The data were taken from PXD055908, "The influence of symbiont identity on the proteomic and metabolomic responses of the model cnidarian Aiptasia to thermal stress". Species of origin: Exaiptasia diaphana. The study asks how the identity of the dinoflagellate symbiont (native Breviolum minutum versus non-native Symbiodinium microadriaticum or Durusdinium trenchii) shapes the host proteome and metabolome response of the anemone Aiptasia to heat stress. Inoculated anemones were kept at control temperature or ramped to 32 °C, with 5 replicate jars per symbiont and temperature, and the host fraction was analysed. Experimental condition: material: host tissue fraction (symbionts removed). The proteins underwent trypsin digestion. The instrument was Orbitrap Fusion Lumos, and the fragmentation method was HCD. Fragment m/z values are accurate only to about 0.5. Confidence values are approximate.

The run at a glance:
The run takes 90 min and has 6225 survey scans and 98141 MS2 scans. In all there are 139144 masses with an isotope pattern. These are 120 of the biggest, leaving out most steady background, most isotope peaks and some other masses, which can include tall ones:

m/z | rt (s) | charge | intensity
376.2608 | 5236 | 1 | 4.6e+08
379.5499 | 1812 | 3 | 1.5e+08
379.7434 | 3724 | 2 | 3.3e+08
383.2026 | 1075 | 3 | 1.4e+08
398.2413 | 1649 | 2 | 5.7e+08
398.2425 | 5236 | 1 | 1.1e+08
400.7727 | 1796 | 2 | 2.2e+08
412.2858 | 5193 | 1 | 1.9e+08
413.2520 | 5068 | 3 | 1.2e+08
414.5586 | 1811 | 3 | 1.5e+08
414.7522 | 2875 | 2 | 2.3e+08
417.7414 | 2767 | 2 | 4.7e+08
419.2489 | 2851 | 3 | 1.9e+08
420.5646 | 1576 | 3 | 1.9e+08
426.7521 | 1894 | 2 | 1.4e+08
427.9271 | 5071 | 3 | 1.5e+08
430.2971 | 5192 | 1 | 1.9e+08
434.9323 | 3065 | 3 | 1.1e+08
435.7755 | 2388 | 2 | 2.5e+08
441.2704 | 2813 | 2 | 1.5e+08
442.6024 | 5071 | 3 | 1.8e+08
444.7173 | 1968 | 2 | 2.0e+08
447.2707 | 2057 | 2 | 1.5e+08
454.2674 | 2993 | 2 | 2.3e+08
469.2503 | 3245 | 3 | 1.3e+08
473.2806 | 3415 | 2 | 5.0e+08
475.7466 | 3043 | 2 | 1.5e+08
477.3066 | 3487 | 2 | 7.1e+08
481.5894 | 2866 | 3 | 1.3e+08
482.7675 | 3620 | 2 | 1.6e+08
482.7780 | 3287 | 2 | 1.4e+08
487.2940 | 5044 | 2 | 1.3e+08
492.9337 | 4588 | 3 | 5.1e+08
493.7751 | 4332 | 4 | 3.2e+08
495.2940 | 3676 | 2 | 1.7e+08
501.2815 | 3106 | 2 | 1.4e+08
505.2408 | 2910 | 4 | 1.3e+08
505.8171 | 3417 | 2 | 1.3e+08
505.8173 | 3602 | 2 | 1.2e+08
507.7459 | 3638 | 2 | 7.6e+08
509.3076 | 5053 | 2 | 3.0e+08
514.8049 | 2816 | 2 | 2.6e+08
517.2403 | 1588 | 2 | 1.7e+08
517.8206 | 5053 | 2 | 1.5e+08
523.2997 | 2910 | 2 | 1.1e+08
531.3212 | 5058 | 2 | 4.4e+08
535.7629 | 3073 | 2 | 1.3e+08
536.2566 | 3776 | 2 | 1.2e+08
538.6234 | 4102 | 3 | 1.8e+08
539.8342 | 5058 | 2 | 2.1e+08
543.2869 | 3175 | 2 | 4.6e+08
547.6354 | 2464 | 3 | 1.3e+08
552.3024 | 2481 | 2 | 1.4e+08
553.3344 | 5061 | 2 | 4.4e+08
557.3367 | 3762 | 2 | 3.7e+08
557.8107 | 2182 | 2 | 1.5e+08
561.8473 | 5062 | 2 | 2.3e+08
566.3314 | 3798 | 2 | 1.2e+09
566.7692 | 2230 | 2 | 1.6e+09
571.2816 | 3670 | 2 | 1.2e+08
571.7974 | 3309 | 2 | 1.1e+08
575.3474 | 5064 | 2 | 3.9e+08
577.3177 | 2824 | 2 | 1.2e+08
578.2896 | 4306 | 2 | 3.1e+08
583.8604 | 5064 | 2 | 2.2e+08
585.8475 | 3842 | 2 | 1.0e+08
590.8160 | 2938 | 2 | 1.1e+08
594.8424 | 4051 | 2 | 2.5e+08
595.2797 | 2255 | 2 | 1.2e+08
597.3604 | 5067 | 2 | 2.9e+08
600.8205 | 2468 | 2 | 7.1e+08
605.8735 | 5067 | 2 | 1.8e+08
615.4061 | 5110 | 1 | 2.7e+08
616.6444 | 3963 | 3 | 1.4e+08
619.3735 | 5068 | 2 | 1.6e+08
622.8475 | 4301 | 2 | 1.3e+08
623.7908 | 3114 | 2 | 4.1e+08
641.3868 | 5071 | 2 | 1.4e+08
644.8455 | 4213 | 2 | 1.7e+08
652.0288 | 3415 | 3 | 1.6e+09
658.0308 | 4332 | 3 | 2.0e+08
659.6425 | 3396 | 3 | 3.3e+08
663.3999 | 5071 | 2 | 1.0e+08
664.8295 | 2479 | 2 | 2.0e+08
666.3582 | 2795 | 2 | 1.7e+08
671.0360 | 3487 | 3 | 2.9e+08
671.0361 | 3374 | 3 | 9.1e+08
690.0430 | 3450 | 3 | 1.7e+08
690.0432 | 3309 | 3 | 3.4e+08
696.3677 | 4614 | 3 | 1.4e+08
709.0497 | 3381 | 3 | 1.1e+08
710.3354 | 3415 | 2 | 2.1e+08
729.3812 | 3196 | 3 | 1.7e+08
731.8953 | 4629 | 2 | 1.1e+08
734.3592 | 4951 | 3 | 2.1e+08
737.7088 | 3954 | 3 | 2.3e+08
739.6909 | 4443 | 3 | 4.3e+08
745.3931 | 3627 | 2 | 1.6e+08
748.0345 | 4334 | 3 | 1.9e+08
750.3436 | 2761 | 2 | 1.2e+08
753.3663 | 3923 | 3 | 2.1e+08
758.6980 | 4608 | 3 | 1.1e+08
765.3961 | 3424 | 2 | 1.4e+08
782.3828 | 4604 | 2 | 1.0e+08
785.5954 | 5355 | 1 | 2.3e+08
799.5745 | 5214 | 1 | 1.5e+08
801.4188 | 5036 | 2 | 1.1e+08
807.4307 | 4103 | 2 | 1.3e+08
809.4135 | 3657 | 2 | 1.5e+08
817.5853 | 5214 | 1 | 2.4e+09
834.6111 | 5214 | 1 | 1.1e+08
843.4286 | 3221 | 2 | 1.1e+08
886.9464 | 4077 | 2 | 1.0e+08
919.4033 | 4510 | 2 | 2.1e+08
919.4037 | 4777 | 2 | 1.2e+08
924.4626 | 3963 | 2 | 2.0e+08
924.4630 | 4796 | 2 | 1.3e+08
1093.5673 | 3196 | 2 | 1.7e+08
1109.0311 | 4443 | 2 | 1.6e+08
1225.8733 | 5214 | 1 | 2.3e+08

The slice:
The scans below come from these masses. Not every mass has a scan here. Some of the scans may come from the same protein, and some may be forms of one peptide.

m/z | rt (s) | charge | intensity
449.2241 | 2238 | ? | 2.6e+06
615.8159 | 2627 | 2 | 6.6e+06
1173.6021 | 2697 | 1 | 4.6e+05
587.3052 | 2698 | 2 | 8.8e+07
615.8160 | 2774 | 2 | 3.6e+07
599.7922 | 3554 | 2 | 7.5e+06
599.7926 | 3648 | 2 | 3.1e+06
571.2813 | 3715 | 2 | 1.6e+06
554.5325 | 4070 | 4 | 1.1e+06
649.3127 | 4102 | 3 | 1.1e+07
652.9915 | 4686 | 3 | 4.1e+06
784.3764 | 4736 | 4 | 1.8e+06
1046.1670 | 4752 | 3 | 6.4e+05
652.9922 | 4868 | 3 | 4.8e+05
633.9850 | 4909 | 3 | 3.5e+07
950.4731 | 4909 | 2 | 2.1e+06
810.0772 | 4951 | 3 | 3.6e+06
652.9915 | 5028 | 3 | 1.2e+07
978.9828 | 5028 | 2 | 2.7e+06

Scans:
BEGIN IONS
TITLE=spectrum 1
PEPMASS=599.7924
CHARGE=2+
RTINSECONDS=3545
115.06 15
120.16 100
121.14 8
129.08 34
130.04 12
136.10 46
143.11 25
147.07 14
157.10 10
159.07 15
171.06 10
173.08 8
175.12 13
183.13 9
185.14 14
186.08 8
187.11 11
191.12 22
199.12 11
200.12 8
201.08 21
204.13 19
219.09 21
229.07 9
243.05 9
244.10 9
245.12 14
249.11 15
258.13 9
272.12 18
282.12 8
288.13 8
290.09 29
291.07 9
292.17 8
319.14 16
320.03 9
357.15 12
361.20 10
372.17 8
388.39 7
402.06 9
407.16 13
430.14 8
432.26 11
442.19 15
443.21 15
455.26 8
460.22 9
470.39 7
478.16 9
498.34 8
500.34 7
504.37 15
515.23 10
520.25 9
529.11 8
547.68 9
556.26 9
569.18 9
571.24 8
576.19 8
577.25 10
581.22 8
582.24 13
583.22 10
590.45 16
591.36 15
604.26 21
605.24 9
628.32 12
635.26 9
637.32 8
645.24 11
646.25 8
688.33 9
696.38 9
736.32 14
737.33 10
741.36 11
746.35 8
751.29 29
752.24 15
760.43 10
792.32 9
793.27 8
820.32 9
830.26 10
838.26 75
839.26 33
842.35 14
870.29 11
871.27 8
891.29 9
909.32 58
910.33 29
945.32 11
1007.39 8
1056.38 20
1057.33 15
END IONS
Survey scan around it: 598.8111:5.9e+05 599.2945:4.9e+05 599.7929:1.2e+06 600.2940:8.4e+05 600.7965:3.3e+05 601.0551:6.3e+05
Fragment matches:
mz,ion
147.07,y1 +K
204.13,y2 +G
319.14,y3 +D
432.26,y4 +I
604.26,y5 +D(+57.02)
751.29,y6 +F
838.26,y7 +S
909.32,y8 +A
455.26,y8++
1056.38,y9 +F
143.11,b2 +AA
290.09,b3 +F
361.20,b4 +A
129.08,y1-H2O
272.12,b3-H2O
430.14,b5-H2O
577.25,b6-H2O
115.06,a2
120.16,immonium F
605.24,y5 isotope
752.24,y6 isotope
839.26,y7 isotope
910.33,y8 isotope
1057.33,y9 isotope
Peptide: AAFASFD(+57.02)IDGK, 0.75
From: EF-hand domain-containing protein (A0A913WPM8), if the peptide is right

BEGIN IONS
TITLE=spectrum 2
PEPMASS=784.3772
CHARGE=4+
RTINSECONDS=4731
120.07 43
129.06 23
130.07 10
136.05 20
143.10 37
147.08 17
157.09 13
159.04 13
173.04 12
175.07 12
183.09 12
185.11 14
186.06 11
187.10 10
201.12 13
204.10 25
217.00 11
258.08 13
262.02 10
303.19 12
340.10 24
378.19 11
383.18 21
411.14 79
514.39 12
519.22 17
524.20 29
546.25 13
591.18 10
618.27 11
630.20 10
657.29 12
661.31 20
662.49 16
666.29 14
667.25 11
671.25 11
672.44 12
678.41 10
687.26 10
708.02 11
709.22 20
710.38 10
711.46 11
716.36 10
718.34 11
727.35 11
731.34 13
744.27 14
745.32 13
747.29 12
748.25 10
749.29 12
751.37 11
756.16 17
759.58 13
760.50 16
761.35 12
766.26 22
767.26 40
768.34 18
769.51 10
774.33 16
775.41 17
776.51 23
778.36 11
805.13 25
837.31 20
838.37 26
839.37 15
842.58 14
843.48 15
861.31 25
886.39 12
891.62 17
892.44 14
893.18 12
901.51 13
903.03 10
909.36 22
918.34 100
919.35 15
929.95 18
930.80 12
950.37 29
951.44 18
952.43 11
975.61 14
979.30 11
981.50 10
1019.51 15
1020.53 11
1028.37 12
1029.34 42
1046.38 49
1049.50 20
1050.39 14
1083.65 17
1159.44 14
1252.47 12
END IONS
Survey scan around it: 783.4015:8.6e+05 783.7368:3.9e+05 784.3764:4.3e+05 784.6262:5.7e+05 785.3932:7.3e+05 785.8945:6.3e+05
Fragment matches:
mz,ion
147.08,y1 +K
204.10,y2 +G
519.22,y5 +DSL
666.29,y6 +F
767.26,y7 +T
838.37,y8 +A
909.36,y9 +A
1252.47,y12 +DDL
893.18,y17++
950.37,y18++ +D
201.12,b2 +EA
837.31,b7
618.27,b10++ +QNR
129.06,y1-H2O
749.29,y7-H2O
591.18,b5-H2O
173.04,a2
120.07,immonium F
768.34,y7 isotope
839.37,y8 isotope
Peptide: EAFNM(+15.99)IDQNRDGFISKDDLAATFDSLGK, 0.99
From: EF-hand domain-containing protein (A0A913WPM8)

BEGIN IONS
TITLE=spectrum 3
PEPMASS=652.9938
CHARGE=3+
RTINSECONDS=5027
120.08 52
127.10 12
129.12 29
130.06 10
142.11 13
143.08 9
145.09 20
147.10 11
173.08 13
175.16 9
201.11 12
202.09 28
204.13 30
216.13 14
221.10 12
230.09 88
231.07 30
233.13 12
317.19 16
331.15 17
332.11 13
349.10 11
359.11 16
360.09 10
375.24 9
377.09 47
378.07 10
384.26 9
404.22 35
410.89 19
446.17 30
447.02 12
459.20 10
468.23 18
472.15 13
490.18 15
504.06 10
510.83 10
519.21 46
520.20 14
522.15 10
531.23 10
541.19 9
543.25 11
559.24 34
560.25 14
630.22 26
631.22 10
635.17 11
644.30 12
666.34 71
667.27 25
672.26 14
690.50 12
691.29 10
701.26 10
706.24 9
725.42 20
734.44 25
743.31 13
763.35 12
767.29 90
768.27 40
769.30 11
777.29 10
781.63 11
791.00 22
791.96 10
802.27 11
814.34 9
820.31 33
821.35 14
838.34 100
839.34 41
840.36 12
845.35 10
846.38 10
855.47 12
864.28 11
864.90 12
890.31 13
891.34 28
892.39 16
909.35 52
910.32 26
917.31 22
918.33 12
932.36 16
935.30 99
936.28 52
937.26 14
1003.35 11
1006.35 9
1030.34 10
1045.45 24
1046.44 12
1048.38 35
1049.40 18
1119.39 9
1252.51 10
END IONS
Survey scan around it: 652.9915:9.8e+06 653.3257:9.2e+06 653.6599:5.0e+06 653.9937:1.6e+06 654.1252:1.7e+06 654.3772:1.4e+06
Relative to scan 2, this peptide measures about 1177.52 Da lighter. The peaks in common include that scan's y1, y2, y5, y6, y7, y8, y9 and y12.
Fragment matches:
mz,ion
147.10,y1 +K
204.13,y2 +G
317.19,y3 +L
404.22,y4 +S
519.21,y5 +D
666.34,y6 +F
767.29,y7 +T
384.26,y7++
838.34,y8 +A
909.35,y9 +A
1252.51,y12 +DDL
734.44,y14++ +SK
791.00,y15++ +I
864.90,y16++ +F
230.09,b2 +D(+57.02)G
377.09,b3 +F
490.18,b4 +I
820.31,b7 +SKD
935.30,b8 +D
468.23,b8++
1048.38,b9 +L
1119.39,b10 +A
777.29,b14++
359.11,b3-H2O
472.15,b4-H2O
559.24,b5-H2O
802.27,b7-H2O
917.31,b8-H2O
349.10,a3
120.08,immonium F
378.07,b3 isotope
520.20,y5 isotope
667.27,y6 isotope
768.27,y7 isotope
839.34,y8 isotope
910.32,y9 isotope
936.28,b8 isotope
1049.40,b9 isotope
Peptide: D(+57.02)GFISKDDLAATFDSLGK, 0.60; (+57.02)-DGFISKDDLAATFDSLGK, 0.25
Too few site-determining ions to place the modification firmly.
From: EF-hand domain-containing protein (A0A913WPM8)

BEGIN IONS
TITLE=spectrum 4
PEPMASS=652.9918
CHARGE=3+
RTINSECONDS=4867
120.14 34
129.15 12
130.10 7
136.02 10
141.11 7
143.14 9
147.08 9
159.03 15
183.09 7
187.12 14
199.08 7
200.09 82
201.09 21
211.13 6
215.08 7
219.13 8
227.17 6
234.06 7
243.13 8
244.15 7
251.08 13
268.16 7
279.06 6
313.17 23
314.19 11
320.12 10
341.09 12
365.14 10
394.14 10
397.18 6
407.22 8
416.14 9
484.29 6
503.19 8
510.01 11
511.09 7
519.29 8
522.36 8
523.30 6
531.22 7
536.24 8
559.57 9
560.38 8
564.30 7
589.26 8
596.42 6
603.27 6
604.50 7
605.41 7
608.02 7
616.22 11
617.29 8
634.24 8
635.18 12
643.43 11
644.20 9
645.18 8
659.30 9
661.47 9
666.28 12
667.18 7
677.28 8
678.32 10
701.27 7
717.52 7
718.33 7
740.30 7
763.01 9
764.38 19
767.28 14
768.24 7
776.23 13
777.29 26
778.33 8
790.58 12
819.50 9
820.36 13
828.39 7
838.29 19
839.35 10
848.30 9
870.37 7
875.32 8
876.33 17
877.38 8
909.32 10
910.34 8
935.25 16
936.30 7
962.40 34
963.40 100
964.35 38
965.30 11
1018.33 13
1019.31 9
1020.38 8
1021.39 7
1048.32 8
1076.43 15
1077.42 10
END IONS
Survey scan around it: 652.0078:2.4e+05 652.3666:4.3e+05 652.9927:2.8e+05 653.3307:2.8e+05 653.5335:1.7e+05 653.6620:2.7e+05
Against scan 2, this peptide measures about 1177.53 Da lighter. Recurring here: scan 2's y1, y5, y6, y7, y8 and y9.
Fragment matches:
mz,ion
147.08,y1 +K
159.03,y3++ +LG
519.29,y5 +DS
666.28,y6 +F
767.28,y7 +T
838.29,y8 +A
909.32,y9 +A
763.01,y14++
819.50,y15++ +I
320.12,b3 +DGF
935.25,b8
1048.32,b9 +L
777.29,b14++
820.36,b7 or y8-H2O
120.14,immonium F
667.18,y6 isotope
839.35,y8 isotope
936.30,b8 isotope
Peptide: DGFISKD(+57.02)DLAATFDSLGK, 0.55; DGFISKDD(+57.02)LAATFDSLGK, 0.10; DGFISK(+57.02)DDLAATFDSLGK, 0.10
Too few site-determining ions to place the modification firmly.
From: EF-hand domain-containing protein (A0A913WPM8), if the peptide is right

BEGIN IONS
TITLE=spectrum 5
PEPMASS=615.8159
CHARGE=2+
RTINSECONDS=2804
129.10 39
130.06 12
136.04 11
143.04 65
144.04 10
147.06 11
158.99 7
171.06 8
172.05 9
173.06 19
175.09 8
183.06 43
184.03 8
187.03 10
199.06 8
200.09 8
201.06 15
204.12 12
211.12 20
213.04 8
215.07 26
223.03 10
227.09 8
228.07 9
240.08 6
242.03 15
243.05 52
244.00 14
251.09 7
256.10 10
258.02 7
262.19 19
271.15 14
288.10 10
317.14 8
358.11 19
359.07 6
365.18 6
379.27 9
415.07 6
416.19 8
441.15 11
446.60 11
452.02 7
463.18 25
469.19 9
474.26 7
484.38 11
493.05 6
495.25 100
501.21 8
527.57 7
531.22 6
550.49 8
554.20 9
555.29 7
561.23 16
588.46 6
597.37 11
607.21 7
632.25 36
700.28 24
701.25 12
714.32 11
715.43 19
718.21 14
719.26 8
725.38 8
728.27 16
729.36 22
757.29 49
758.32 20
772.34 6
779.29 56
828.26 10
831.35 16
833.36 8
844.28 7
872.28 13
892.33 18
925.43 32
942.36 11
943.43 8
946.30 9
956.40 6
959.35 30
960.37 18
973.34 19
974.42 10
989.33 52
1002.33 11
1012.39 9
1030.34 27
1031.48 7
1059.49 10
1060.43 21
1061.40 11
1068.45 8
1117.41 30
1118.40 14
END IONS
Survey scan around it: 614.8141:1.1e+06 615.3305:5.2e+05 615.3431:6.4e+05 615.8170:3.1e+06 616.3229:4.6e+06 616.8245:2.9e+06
Fragment matches: none
Peptide: not identified

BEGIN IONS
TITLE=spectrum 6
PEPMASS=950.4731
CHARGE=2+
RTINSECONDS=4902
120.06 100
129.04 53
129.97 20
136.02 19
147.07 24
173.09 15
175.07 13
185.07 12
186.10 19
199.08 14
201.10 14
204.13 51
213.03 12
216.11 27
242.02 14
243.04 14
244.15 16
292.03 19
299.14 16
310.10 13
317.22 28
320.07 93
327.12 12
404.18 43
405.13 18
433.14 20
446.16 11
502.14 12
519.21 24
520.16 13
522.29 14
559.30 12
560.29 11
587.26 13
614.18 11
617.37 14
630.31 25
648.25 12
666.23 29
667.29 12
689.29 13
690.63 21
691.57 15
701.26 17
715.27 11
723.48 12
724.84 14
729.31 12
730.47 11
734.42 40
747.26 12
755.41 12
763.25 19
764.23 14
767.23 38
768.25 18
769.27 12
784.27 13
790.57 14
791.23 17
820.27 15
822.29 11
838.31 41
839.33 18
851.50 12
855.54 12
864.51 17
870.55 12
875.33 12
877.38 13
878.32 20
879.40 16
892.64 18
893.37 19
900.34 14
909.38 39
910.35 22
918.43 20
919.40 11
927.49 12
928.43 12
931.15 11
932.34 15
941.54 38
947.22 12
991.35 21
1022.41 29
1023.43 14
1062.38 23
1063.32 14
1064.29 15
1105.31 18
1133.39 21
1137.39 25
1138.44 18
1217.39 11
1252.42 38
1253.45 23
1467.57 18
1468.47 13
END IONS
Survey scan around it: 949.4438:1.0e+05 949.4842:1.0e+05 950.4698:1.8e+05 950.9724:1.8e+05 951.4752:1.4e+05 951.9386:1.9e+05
Compared with scan 2, the neutral mass is about 1234.55 Da lighter. Recurring here: that scan's y1, y2, y5, y6, y7, y8, y9 and y12.
Fragment matches:
mz,ion
147.07,y1 +K
204.13,y2 +G
317.22,y3 +L
404.18,y4 +S
519.21,y5 +D
666.23,y6 +F
767.23,y7 +T
838.31,y8 +A
909.38,y9 +A
1022.41,y10 +L
1137.39,y11 +D
1252.42,y12 +D
1467.57,y14 +SK
734.42,y14++
864.51,y16++ +FI
173.09,b2 +DG
320.07,b3 +F
433.14,b4 +I
520.16,b5 +S
648.25,b6 +K
763.25,b7 +D
878.32,b8 +D
991.35,b9 +L
1062.38,b10 +A
1133.39,b11 +A
129.04,y1-H2O
299.14,y3-H2O
820.27,y8-H2O
630.31,b6-H2O
292.03,a3
502.14,b5-H2O or y5-NH3
941.54,precursor-H2O++
120.06,immonium F
667.29,y6 isotope
768.25,y7 isotope
839.33,y8 isotope
910.35,y9 isotope
1023.43,y10 isotope
1063.32,b10 isotope
1138.44,y11 isotope
1253.45,y12 isotope
1468.47,y14 isotope
Peptide: DGFISKDDLAATFDSLGK, 0.99
From: EF-hand domain-containing protein (A0A913WPM8)

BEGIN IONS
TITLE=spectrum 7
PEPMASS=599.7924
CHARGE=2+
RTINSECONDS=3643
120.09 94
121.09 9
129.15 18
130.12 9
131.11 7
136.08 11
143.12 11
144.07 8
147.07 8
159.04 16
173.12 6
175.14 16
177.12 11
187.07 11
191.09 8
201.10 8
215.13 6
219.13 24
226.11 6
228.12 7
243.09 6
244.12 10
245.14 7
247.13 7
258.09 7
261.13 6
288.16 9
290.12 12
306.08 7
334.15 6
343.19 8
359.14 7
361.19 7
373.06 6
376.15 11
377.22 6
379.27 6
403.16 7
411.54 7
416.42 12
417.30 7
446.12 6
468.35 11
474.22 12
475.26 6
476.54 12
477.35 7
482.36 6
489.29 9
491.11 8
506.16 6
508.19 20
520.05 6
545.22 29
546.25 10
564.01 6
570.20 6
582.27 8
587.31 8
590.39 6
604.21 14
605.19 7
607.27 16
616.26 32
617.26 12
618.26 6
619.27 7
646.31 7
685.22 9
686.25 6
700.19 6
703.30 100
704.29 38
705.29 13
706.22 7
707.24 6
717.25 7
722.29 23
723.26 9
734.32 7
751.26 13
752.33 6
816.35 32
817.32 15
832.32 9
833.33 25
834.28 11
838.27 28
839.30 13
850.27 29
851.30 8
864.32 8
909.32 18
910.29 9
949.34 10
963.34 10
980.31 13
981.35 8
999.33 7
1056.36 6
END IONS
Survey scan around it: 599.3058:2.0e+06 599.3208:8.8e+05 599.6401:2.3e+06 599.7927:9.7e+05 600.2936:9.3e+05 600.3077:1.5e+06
Fragment matches: none
Peptide: no peptide assigned

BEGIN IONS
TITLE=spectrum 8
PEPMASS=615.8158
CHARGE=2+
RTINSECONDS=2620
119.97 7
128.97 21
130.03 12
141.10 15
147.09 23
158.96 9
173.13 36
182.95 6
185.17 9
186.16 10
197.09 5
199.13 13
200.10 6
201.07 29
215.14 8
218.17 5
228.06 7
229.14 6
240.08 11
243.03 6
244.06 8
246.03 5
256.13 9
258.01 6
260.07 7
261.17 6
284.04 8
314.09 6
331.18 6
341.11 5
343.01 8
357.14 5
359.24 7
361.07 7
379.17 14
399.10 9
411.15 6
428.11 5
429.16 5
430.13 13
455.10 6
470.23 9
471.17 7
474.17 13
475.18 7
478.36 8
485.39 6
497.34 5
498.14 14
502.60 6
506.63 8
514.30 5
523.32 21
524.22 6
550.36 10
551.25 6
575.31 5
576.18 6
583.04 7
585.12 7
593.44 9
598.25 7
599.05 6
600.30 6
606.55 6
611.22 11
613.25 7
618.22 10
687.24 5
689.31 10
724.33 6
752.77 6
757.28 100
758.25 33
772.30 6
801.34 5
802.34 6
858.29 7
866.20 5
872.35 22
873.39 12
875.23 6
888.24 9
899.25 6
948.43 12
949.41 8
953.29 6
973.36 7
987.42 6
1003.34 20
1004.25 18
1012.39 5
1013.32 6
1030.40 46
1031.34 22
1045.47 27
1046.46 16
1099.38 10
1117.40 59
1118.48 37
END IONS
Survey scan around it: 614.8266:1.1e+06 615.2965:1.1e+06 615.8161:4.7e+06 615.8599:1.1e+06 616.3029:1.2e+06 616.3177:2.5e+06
Fragment matches:
mz,ion
147.09,y1 +K
260.07,y2 +I
359.24,y3 +V
379.17,y6++ +PE(+57.02)D
872.35,y7 +D
973.36,y8 +T
1030.40,y9 +G
1117.40,y10 +S
201.07,b2 +IS
258.01,b3 +G
128.97,y1-H2O
1012.39,y9-H2O
550.36,y10-H2O++
182.95,b2-H2O
240.08,b3-H2O
953.29,b9-H2O
173.13,a2
474.17,b5 or y4
757.28,y6 or b7
873.39,y7 isotope
1031.34,y9 isotope
1118.48,y10 isotope
Peptide: ISGTDPE(+57.02)DVIK, 0.45; ISGTDPED(+57.02)VIK, 0.25
Too few site-determining ions to place the modification firmly.
From: EF-hand domain-containing protein (A0A913WPM8), if the peptide is right

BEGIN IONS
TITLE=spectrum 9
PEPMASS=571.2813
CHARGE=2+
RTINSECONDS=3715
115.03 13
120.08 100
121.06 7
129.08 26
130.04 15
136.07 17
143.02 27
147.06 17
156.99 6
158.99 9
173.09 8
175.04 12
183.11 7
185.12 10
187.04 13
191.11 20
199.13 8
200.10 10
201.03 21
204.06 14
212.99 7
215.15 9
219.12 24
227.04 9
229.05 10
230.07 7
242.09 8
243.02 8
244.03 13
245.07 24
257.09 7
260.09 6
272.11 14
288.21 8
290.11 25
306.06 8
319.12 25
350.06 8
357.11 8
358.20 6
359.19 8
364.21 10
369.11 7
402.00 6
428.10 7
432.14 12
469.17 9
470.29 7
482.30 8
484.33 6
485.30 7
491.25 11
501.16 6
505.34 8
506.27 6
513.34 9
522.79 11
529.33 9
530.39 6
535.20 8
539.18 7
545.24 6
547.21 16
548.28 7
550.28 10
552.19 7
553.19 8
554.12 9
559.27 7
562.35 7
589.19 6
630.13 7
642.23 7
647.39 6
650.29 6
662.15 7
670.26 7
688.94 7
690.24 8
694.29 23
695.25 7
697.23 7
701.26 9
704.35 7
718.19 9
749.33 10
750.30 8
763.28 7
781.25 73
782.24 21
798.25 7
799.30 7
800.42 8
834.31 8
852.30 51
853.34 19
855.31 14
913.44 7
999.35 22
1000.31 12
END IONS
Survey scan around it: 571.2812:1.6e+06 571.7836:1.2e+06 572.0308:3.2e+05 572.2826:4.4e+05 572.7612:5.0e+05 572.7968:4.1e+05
Fragment matches:
mz,ion
147.06,y1 +K
204.06,y2 +G
319.12,y3 +D
432.14,y4 +I
547.21,y5 +D
694.29,y6 +F
781.25,y7 +S
852.30,y8 +A
999.35,y9 +F
143.02,b2 +AA
290.11,b3 +F
129.08,y1-H2O
187.04,y2-NH3
763.28,y7-H2O
834.31,y8-H2O
272.11,b3-H2O
115.03,a2
120.08,immonium F
548.28,y5 isotope
695.25,y6 isotope
782.24,y7 isotope
853.34,y8 isotope
1000.31,y9 isotope
Peptide: AAFASFDIDGK, 0.99
From: EF-hand domain-containing protein (A0A913WPM8)

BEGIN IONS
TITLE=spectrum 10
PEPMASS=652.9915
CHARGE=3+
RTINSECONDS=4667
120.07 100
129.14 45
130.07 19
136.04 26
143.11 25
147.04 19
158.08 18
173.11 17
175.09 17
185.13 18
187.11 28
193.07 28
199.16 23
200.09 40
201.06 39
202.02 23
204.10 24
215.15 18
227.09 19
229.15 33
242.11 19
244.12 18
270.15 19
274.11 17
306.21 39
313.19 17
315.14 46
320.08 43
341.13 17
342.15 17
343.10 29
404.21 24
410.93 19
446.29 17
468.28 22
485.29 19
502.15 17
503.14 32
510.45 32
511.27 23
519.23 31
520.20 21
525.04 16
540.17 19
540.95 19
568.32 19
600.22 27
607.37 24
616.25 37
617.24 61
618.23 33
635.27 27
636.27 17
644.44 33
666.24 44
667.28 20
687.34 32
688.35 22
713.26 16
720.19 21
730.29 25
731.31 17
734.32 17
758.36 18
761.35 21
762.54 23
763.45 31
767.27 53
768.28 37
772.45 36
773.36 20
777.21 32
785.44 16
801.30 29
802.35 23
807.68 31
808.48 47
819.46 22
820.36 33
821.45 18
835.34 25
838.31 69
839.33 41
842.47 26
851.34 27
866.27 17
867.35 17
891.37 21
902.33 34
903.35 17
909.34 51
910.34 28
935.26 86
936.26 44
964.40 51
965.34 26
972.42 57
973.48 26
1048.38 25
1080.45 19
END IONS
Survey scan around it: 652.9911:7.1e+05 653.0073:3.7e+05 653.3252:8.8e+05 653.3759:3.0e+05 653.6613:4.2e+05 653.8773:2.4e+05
Fragment matches:
mz,ion
147.04,y1 +K
204.10,y2 +G
404.21,y4 +SL
519.23,y5 +D
666.24,y6 +F
767.27,y7 +T
838.31,y8 +A
909.34,y9 +A
819.46,y15++
320.08,b3 +DGF
820.36,b7
935.26,b8 +D
468.28,b8++
1048.38,b9 +L
777.21,b14++
502.15,b5-H2O or y5-NH3
120.07,immonium F
667.28,y6 isotope
821.45,b7 isotope
839.33,y8 isotope
910.34,y9 isotope
936.26,b8 isotope
Peptide: DGFISKD(+57.02)DLAATFDSLGK, 0.35; DGFISKDD(+57.02)LAATFDSLGK, 0.30; DGFISK(+57.02)DDLAATFDSLGK, 0.05
Too few site-determining ions to place the modification firmly.
From: EF-hand domain-containing protein (A0A913WPM8), if the peptide is right

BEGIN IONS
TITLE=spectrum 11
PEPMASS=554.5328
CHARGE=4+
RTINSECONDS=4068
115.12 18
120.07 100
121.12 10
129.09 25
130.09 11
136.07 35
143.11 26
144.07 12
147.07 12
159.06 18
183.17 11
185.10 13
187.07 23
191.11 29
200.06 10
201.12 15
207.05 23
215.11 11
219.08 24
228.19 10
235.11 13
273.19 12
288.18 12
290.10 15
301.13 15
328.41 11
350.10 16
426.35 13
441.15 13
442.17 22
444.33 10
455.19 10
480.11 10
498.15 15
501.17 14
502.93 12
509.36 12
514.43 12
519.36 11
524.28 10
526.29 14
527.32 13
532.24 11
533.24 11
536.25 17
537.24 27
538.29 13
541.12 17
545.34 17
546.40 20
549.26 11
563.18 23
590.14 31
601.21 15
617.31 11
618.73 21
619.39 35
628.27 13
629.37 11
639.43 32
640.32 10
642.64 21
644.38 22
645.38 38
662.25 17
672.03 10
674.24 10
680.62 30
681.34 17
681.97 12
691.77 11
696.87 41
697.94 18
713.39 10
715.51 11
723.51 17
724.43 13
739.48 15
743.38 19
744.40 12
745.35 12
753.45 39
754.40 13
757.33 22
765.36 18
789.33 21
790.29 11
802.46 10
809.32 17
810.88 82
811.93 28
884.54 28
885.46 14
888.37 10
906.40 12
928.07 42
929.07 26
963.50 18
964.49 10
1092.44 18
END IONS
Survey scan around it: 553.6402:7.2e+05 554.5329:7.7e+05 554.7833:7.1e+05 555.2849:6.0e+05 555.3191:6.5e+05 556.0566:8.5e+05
Fragment matches:
mz,ion
288.18,y2 +LR
545.34,y4 +EK
674.24,y5 +E
789.33,y6 +D
888.37,y7 +V
1092.44,y9 +GF
639.43,y11++ +GK
696.87,y12++ +D
753.45,y13++ +I
810.88,y14++ +D
884.54,y15++ +F
590.14,y15+++
928.07,y16++ +S
619.39,y16+++
963.50,y17++ +A
143.11,b2 +AA
290.10,b3 +F
115.12,a2
120.07,immonium F
790.29,y6 isotope
Peptide: AAFASFDIDGKGFVDEEKLR, 0.99
From: EF-hand domain-containing protein (A0A913WPM8)

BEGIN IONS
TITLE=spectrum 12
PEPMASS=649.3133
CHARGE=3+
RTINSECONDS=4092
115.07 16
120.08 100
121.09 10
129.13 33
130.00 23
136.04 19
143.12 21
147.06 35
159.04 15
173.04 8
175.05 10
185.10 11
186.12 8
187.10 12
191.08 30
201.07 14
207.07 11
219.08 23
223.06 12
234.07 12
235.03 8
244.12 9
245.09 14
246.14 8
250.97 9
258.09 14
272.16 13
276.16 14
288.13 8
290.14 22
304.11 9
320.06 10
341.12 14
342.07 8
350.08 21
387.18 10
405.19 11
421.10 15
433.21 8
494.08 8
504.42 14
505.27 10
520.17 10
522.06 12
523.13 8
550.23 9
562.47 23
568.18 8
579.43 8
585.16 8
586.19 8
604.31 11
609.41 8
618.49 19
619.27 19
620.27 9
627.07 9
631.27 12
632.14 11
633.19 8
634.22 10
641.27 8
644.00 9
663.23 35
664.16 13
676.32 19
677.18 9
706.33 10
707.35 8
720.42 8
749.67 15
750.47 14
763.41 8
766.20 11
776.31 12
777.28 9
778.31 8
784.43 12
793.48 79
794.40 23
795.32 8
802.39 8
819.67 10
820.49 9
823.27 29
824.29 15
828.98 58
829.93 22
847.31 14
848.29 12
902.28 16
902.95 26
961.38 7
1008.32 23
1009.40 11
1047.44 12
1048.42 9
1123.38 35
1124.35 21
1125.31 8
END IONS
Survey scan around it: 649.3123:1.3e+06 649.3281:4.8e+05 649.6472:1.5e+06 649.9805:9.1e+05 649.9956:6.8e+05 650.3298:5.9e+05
Against scan 11, the neutral mass is about 269.18 Da lighter. Recurring here: scan 11's b2 and b3. Shifted by that mass, divided by the ion's charge: scan 11's y4 to 276.16 (y2 here), y5 to 405.19 (y3 here), y6 to 520.17 (y4 here), y14++ to 676.32 (y12++ here), y15++ to 749.67 (y13++ here).
Fragment matches:
mz,ion
147.06,y1 +K
276.16,y2 +E
405.19,y3 +E
520.17,y4 +D
766.20,y6 +FV
1008.32,y9 +GKG
676.32,y12++ +DID
749.67,y13++ +F
793.48,y14++ +S
828.98,y15++ +A
902.28,y16++ +F
143.12,b2 +AA
290.14,b3 +F
129.13,y1-H2O
258.09,y2-H2O
115.07,a2
562.47,b11++ or y10++
823.27,y7 or b8
1123.38,y10 or b11
120.08,immonium F
1009.40,y9 isotope
Peptide: AAFASFDIDGKGFVDEEK, 0.99
From: EF-hand domain-containing protein (A0A913WPM8)

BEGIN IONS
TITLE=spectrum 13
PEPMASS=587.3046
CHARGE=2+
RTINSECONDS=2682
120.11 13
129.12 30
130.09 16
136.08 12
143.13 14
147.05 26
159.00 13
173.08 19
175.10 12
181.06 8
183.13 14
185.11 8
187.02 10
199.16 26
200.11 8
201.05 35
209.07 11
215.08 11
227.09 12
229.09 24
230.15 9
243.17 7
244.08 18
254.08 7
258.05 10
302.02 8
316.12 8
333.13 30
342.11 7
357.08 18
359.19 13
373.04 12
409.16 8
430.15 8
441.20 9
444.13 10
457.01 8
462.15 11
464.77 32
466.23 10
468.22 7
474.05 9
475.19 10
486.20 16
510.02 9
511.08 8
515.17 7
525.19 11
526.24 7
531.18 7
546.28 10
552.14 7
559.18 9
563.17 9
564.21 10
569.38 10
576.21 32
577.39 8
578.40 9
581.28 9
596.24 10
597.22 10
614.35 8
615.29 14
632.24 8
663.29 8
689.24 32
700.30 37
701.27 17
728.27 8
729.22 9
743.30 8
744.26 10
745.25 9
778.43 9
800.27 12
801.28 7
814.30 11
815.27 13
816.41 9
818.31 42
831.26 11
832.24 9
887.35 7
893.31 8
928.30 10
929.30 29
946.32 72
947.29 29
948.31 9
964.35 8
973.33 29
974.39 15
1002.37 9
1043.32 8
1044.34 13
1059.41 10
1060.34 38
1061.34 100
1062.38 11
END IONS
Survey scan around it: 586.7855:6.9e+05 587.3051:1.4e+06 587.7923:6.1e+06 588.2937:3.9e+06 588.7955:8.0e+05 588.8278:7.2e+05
Fragment matches:
mz,ion
147.05,y1 +K
302.02,y5++
700.30,y6 +P
973.33,y9 +GTD
1060.34,y10 +S
201.05,b2 +IS
258.05,b3 +G
243.17,y2-NH3
1043.32,y10-NH3
183.13,b2-H2O
173.08,a2
359.19,y3 or b4
815.27,b8 or y7
578.40,precursor-H2O++
701.27,y6 isotope
974.39,y9 isotope
Peptide: ISGTDPEDVIK, 0.99
From: EF-hand domain-containing protein (A0A913WPM8)

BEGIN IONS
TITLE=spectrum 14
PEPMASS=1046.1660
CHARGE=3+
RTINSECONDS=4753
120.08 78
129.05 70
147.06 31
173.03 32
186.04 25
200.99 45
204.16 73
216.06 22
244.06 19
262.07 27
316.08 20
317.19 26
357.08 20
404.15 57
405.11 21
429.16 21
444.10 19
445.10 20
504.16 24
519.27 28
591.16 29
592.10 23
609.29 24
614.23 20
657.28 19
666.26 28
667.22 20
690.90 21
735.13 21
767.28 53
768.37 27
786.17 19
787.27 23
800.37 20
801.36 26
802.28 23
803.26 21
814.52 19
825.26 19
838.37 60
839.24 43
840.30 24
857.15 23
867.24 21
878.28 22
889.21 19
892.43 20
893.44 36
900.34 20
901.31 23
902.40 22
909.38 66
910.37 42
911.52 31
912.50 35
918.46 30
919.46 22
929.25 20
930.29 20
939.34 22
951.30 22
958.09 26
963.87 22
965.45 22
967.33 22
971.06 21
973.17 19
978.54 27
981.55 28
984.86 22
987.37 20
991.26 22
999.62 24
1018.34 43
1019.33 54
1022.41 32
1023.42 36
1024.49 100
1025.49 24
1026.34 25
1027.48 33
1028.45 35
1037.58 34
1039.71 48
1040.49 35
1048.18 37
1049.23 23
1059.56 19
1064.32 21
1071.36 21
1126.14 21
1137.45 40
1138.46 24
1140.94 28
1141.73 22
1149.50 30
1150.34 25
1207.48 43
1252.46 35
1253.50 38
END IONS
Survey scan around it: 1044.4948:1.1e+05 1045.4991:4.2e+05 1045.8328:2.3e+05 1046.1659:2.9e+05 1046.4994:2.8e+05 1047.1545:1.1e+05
Fragment matches:
mz,ion
147.06,y1 +K
204.16,y2 +G
317.19,y3 +L
404.15,y4 +S
519.27,y5 +D
666.26,y6 +F
767.28,y7 +T
838.37,y8 +A
909.38,y9 +A
1022.41,y10 +L
1137.45,y11 +D
1252.46,y12 +D
690.90,y13++ +K
893.44,y17++
1028.45,y19++ +RD
1149.50,y21++ +QN
200.99,b2 +EA
965.45,b8
878.28,b15++
999.62,b17++ +KD
129.05,y1-H2O
186.04,y2-H2O
444.10,b4-H2O
445.10,b4-NH3
591.16,b5-H2O
825.26,b14-H2O++
173.03,a2
609.29,b5 or b10-H2O++
1207.48,y22++ or a10
1039.71,precursor-H2O+++
120.08,immonium F
405.11,y4 isotope
768.37,y7 isotope
910.37,y9 isotope
1138.46,y11 isotope
Peptide: EAFNM(+15.99)IDQNRDGFISKDDLAATFDSLGK at M+2, 0.85; EAFNM(+15.99)IDQN(+0.98)RDGFISKDDLAATFDSLGK at M+1, 0.10
The 1 Da shift has two readings: isotope or deamidation.
From: EF-hand domain-containing protein (A0A913WPM8)

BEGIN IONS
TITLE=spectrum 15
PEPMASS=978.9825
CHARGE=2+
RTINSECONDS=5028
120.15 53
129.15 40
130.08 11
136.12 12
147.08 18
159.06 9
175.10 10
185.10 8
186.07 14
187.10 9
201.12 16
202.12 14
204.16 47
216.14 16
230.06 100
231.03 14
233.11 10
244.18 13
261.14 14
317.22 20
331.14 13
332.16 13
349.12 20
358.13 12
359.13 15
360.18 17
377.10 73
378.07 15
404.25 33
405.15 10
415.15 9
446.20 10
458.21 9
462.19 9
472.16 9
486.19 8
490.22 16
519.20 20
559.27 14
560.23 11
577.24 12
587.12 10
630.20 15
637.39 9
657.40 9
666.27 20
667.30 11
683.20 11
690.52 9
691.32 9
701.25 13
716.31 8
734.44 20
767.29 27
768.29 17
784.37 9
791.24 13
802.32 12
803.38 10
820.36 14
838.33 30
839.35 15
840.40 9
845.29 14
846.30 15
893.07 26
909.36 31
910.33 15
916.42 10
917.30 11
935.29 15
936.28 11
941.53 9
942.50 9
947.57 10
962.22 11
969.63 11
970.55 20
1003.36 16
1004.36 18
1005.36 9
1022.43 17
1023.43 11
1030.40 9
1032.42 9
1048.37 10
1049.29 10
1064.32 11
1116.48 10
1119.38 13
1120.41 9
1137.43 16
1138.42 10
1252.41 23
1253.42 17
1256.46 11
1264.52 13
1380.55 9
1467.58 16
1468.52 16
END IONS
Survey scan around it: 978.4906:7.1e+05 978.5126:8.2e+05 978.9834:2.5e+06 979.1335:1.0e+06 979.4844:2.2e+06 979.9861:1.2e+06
Compared with scan 6, the neutral mass is about 57.02 Da heavier. The peaks in common include that scan's y7, y8, y9, y10, y11, y12, y14 and y14++. Shifted by that mass: that scan's b2 to 230.06, b3 to 377.10, b4 to 490.22, b5 to 577.24, b7 to 820.36.
Fragment matches:
mz,ion
147.08,y1 +K
204.16,y2 +G
317.22,y3 +L
404.25,y4 +S
519.20,y5 +D
666.27,y6 +F
767.29,y7 +T
838.33,y8 +A
909.36,y9 +A
1022.43,y10 +L
1137.43,y11 +D
1252.41,y12 +D
1380.55,y13 +K
1467.58,y14 +S
734.44,y14++
893.07,y17++ +GFI
230.06,b2 +(+57.02)-DG
377.10,b3 +F
490.22,b4 +I
577.24,b5 +S
820.36,b7 +KD
935.29,b8 +D
1048.37,b9 +L
1119.38,b10 +A
129.15,y1-H2O
186.07,y2-H2O
359.13,b3-H2O
472.16,b4-H2O
559.27,b5-H2O
802.32,b7-H2O
917.30,b8-H2O
1030.40,b9-H2O
349.12,a3
462.19,a4
120.15,immonium F
378.07,b3 isotope
405.15,y4 isotope
667.30,y6 isotope
768.29,y7 isotope
839.35,y8 isotope
910.33,y9 isotope
936.28,b8 isotope
1023.43,y10 isotope
1120.41,b10 isotope
1138.42,y11 isotope
1253.42,y12 isotope
1468.52,y14 isotope
Peptide: (+57.02)-DGFISKDDLAATFDSLGK, 0.60; D(+57.02)GFISKDDLAATFDSLGK, 0.30
Too few site-determining ions to place the modification firmly.
From: EF-hand domain-containing protein (A0A913WPM8)

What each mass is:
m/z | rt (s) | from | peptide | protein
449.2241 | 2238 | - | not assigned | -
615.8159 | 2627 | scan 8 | ISGTDPE(+57.02)DVIK (only a guess) | EF-hand domain-containing protein (A0A913WPM8), if the peptide is right
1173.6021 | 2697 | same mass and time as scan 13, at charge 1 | ISGTDPEDVIK | EF-hand domain-containing protein (A0A913WPM8)
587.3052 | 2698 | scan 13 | ISGTDPEDVIK | EF-hand domain-containing protein (A0A913WPM8)
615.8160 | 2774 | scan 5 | not assigned | -
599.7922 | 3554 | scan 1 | AAFASFD(+57.02)IDGK (uncertain) | EF-hand domain-containing protein (A0A913WPM8), if the peptide is right
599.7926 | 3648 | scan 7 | not assigned | -
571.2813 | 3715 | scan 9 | AAFASFDIDGK | EF-hand domain-containing protein (A0A913WPM8)
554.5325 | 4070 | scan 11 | AAFASFDIDGKGFVDEEKLR | EF-hand domain-containing protein (A0A913WPM8)
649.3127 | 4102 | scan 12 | AAFASFDIDGKGFVDEEK | EF-hand domain-containing protein (A0A913WPM8)
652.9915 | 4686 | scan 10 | DGFISKD(+57.02)DLAATFDSLGK (only a guess) | EF-hand domain-containing protein (A0A913WPM8), if the peptide is right
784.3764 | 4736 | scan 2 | EAFNM(+15.99)IDQNRDGFISKDDLAATFDSLGK | EF-hand domain-containing protein (A0A913WPM8)
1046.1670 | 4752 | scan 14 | EAFNM(+15.99)IDQNRDGFISKDDLAATFDSLGK at M+2 | EF-hand domain-containing protein (A0A913WPM8)
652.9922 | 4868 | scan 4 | DGFISKD(+57.02)DLAATFDSLGK (uncertain) | EF-hand domain-containing protein (A0A913WPM8), if the peptide is right
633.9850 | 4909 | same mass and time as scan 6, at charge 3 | DGFISKDDLAATFDSLGK | EF-hand domain-containing protein (A0A913WPM8)
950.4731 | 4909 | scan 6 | DGFISKDDLAATFDSLGK | EF-hand domain-containing protein (A0A913WPM8)
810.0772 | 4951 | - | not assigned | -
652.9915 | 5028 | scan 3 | D(+57.02)GFISKDDLAATFDSLGK (site uncertain) | EF-hand domain-containing protein (A0A913WPM8)
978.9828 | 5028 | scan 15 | (+57.02)-DGFISKDDLAATFDSLGK (site uncertain) | EF-hand domain-containing protein (A0A913WPM8)

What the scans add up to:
- Scans 2, 3, 6, 9, 11, 12, 13, 14 and 15: 6 peptides of EF-hand domain-containing protein (A0A913WPM8). These scans cover residues 38-65 and 96-126 of its 171 residues. Scans 1, 4, 8 and 10 may belong here too.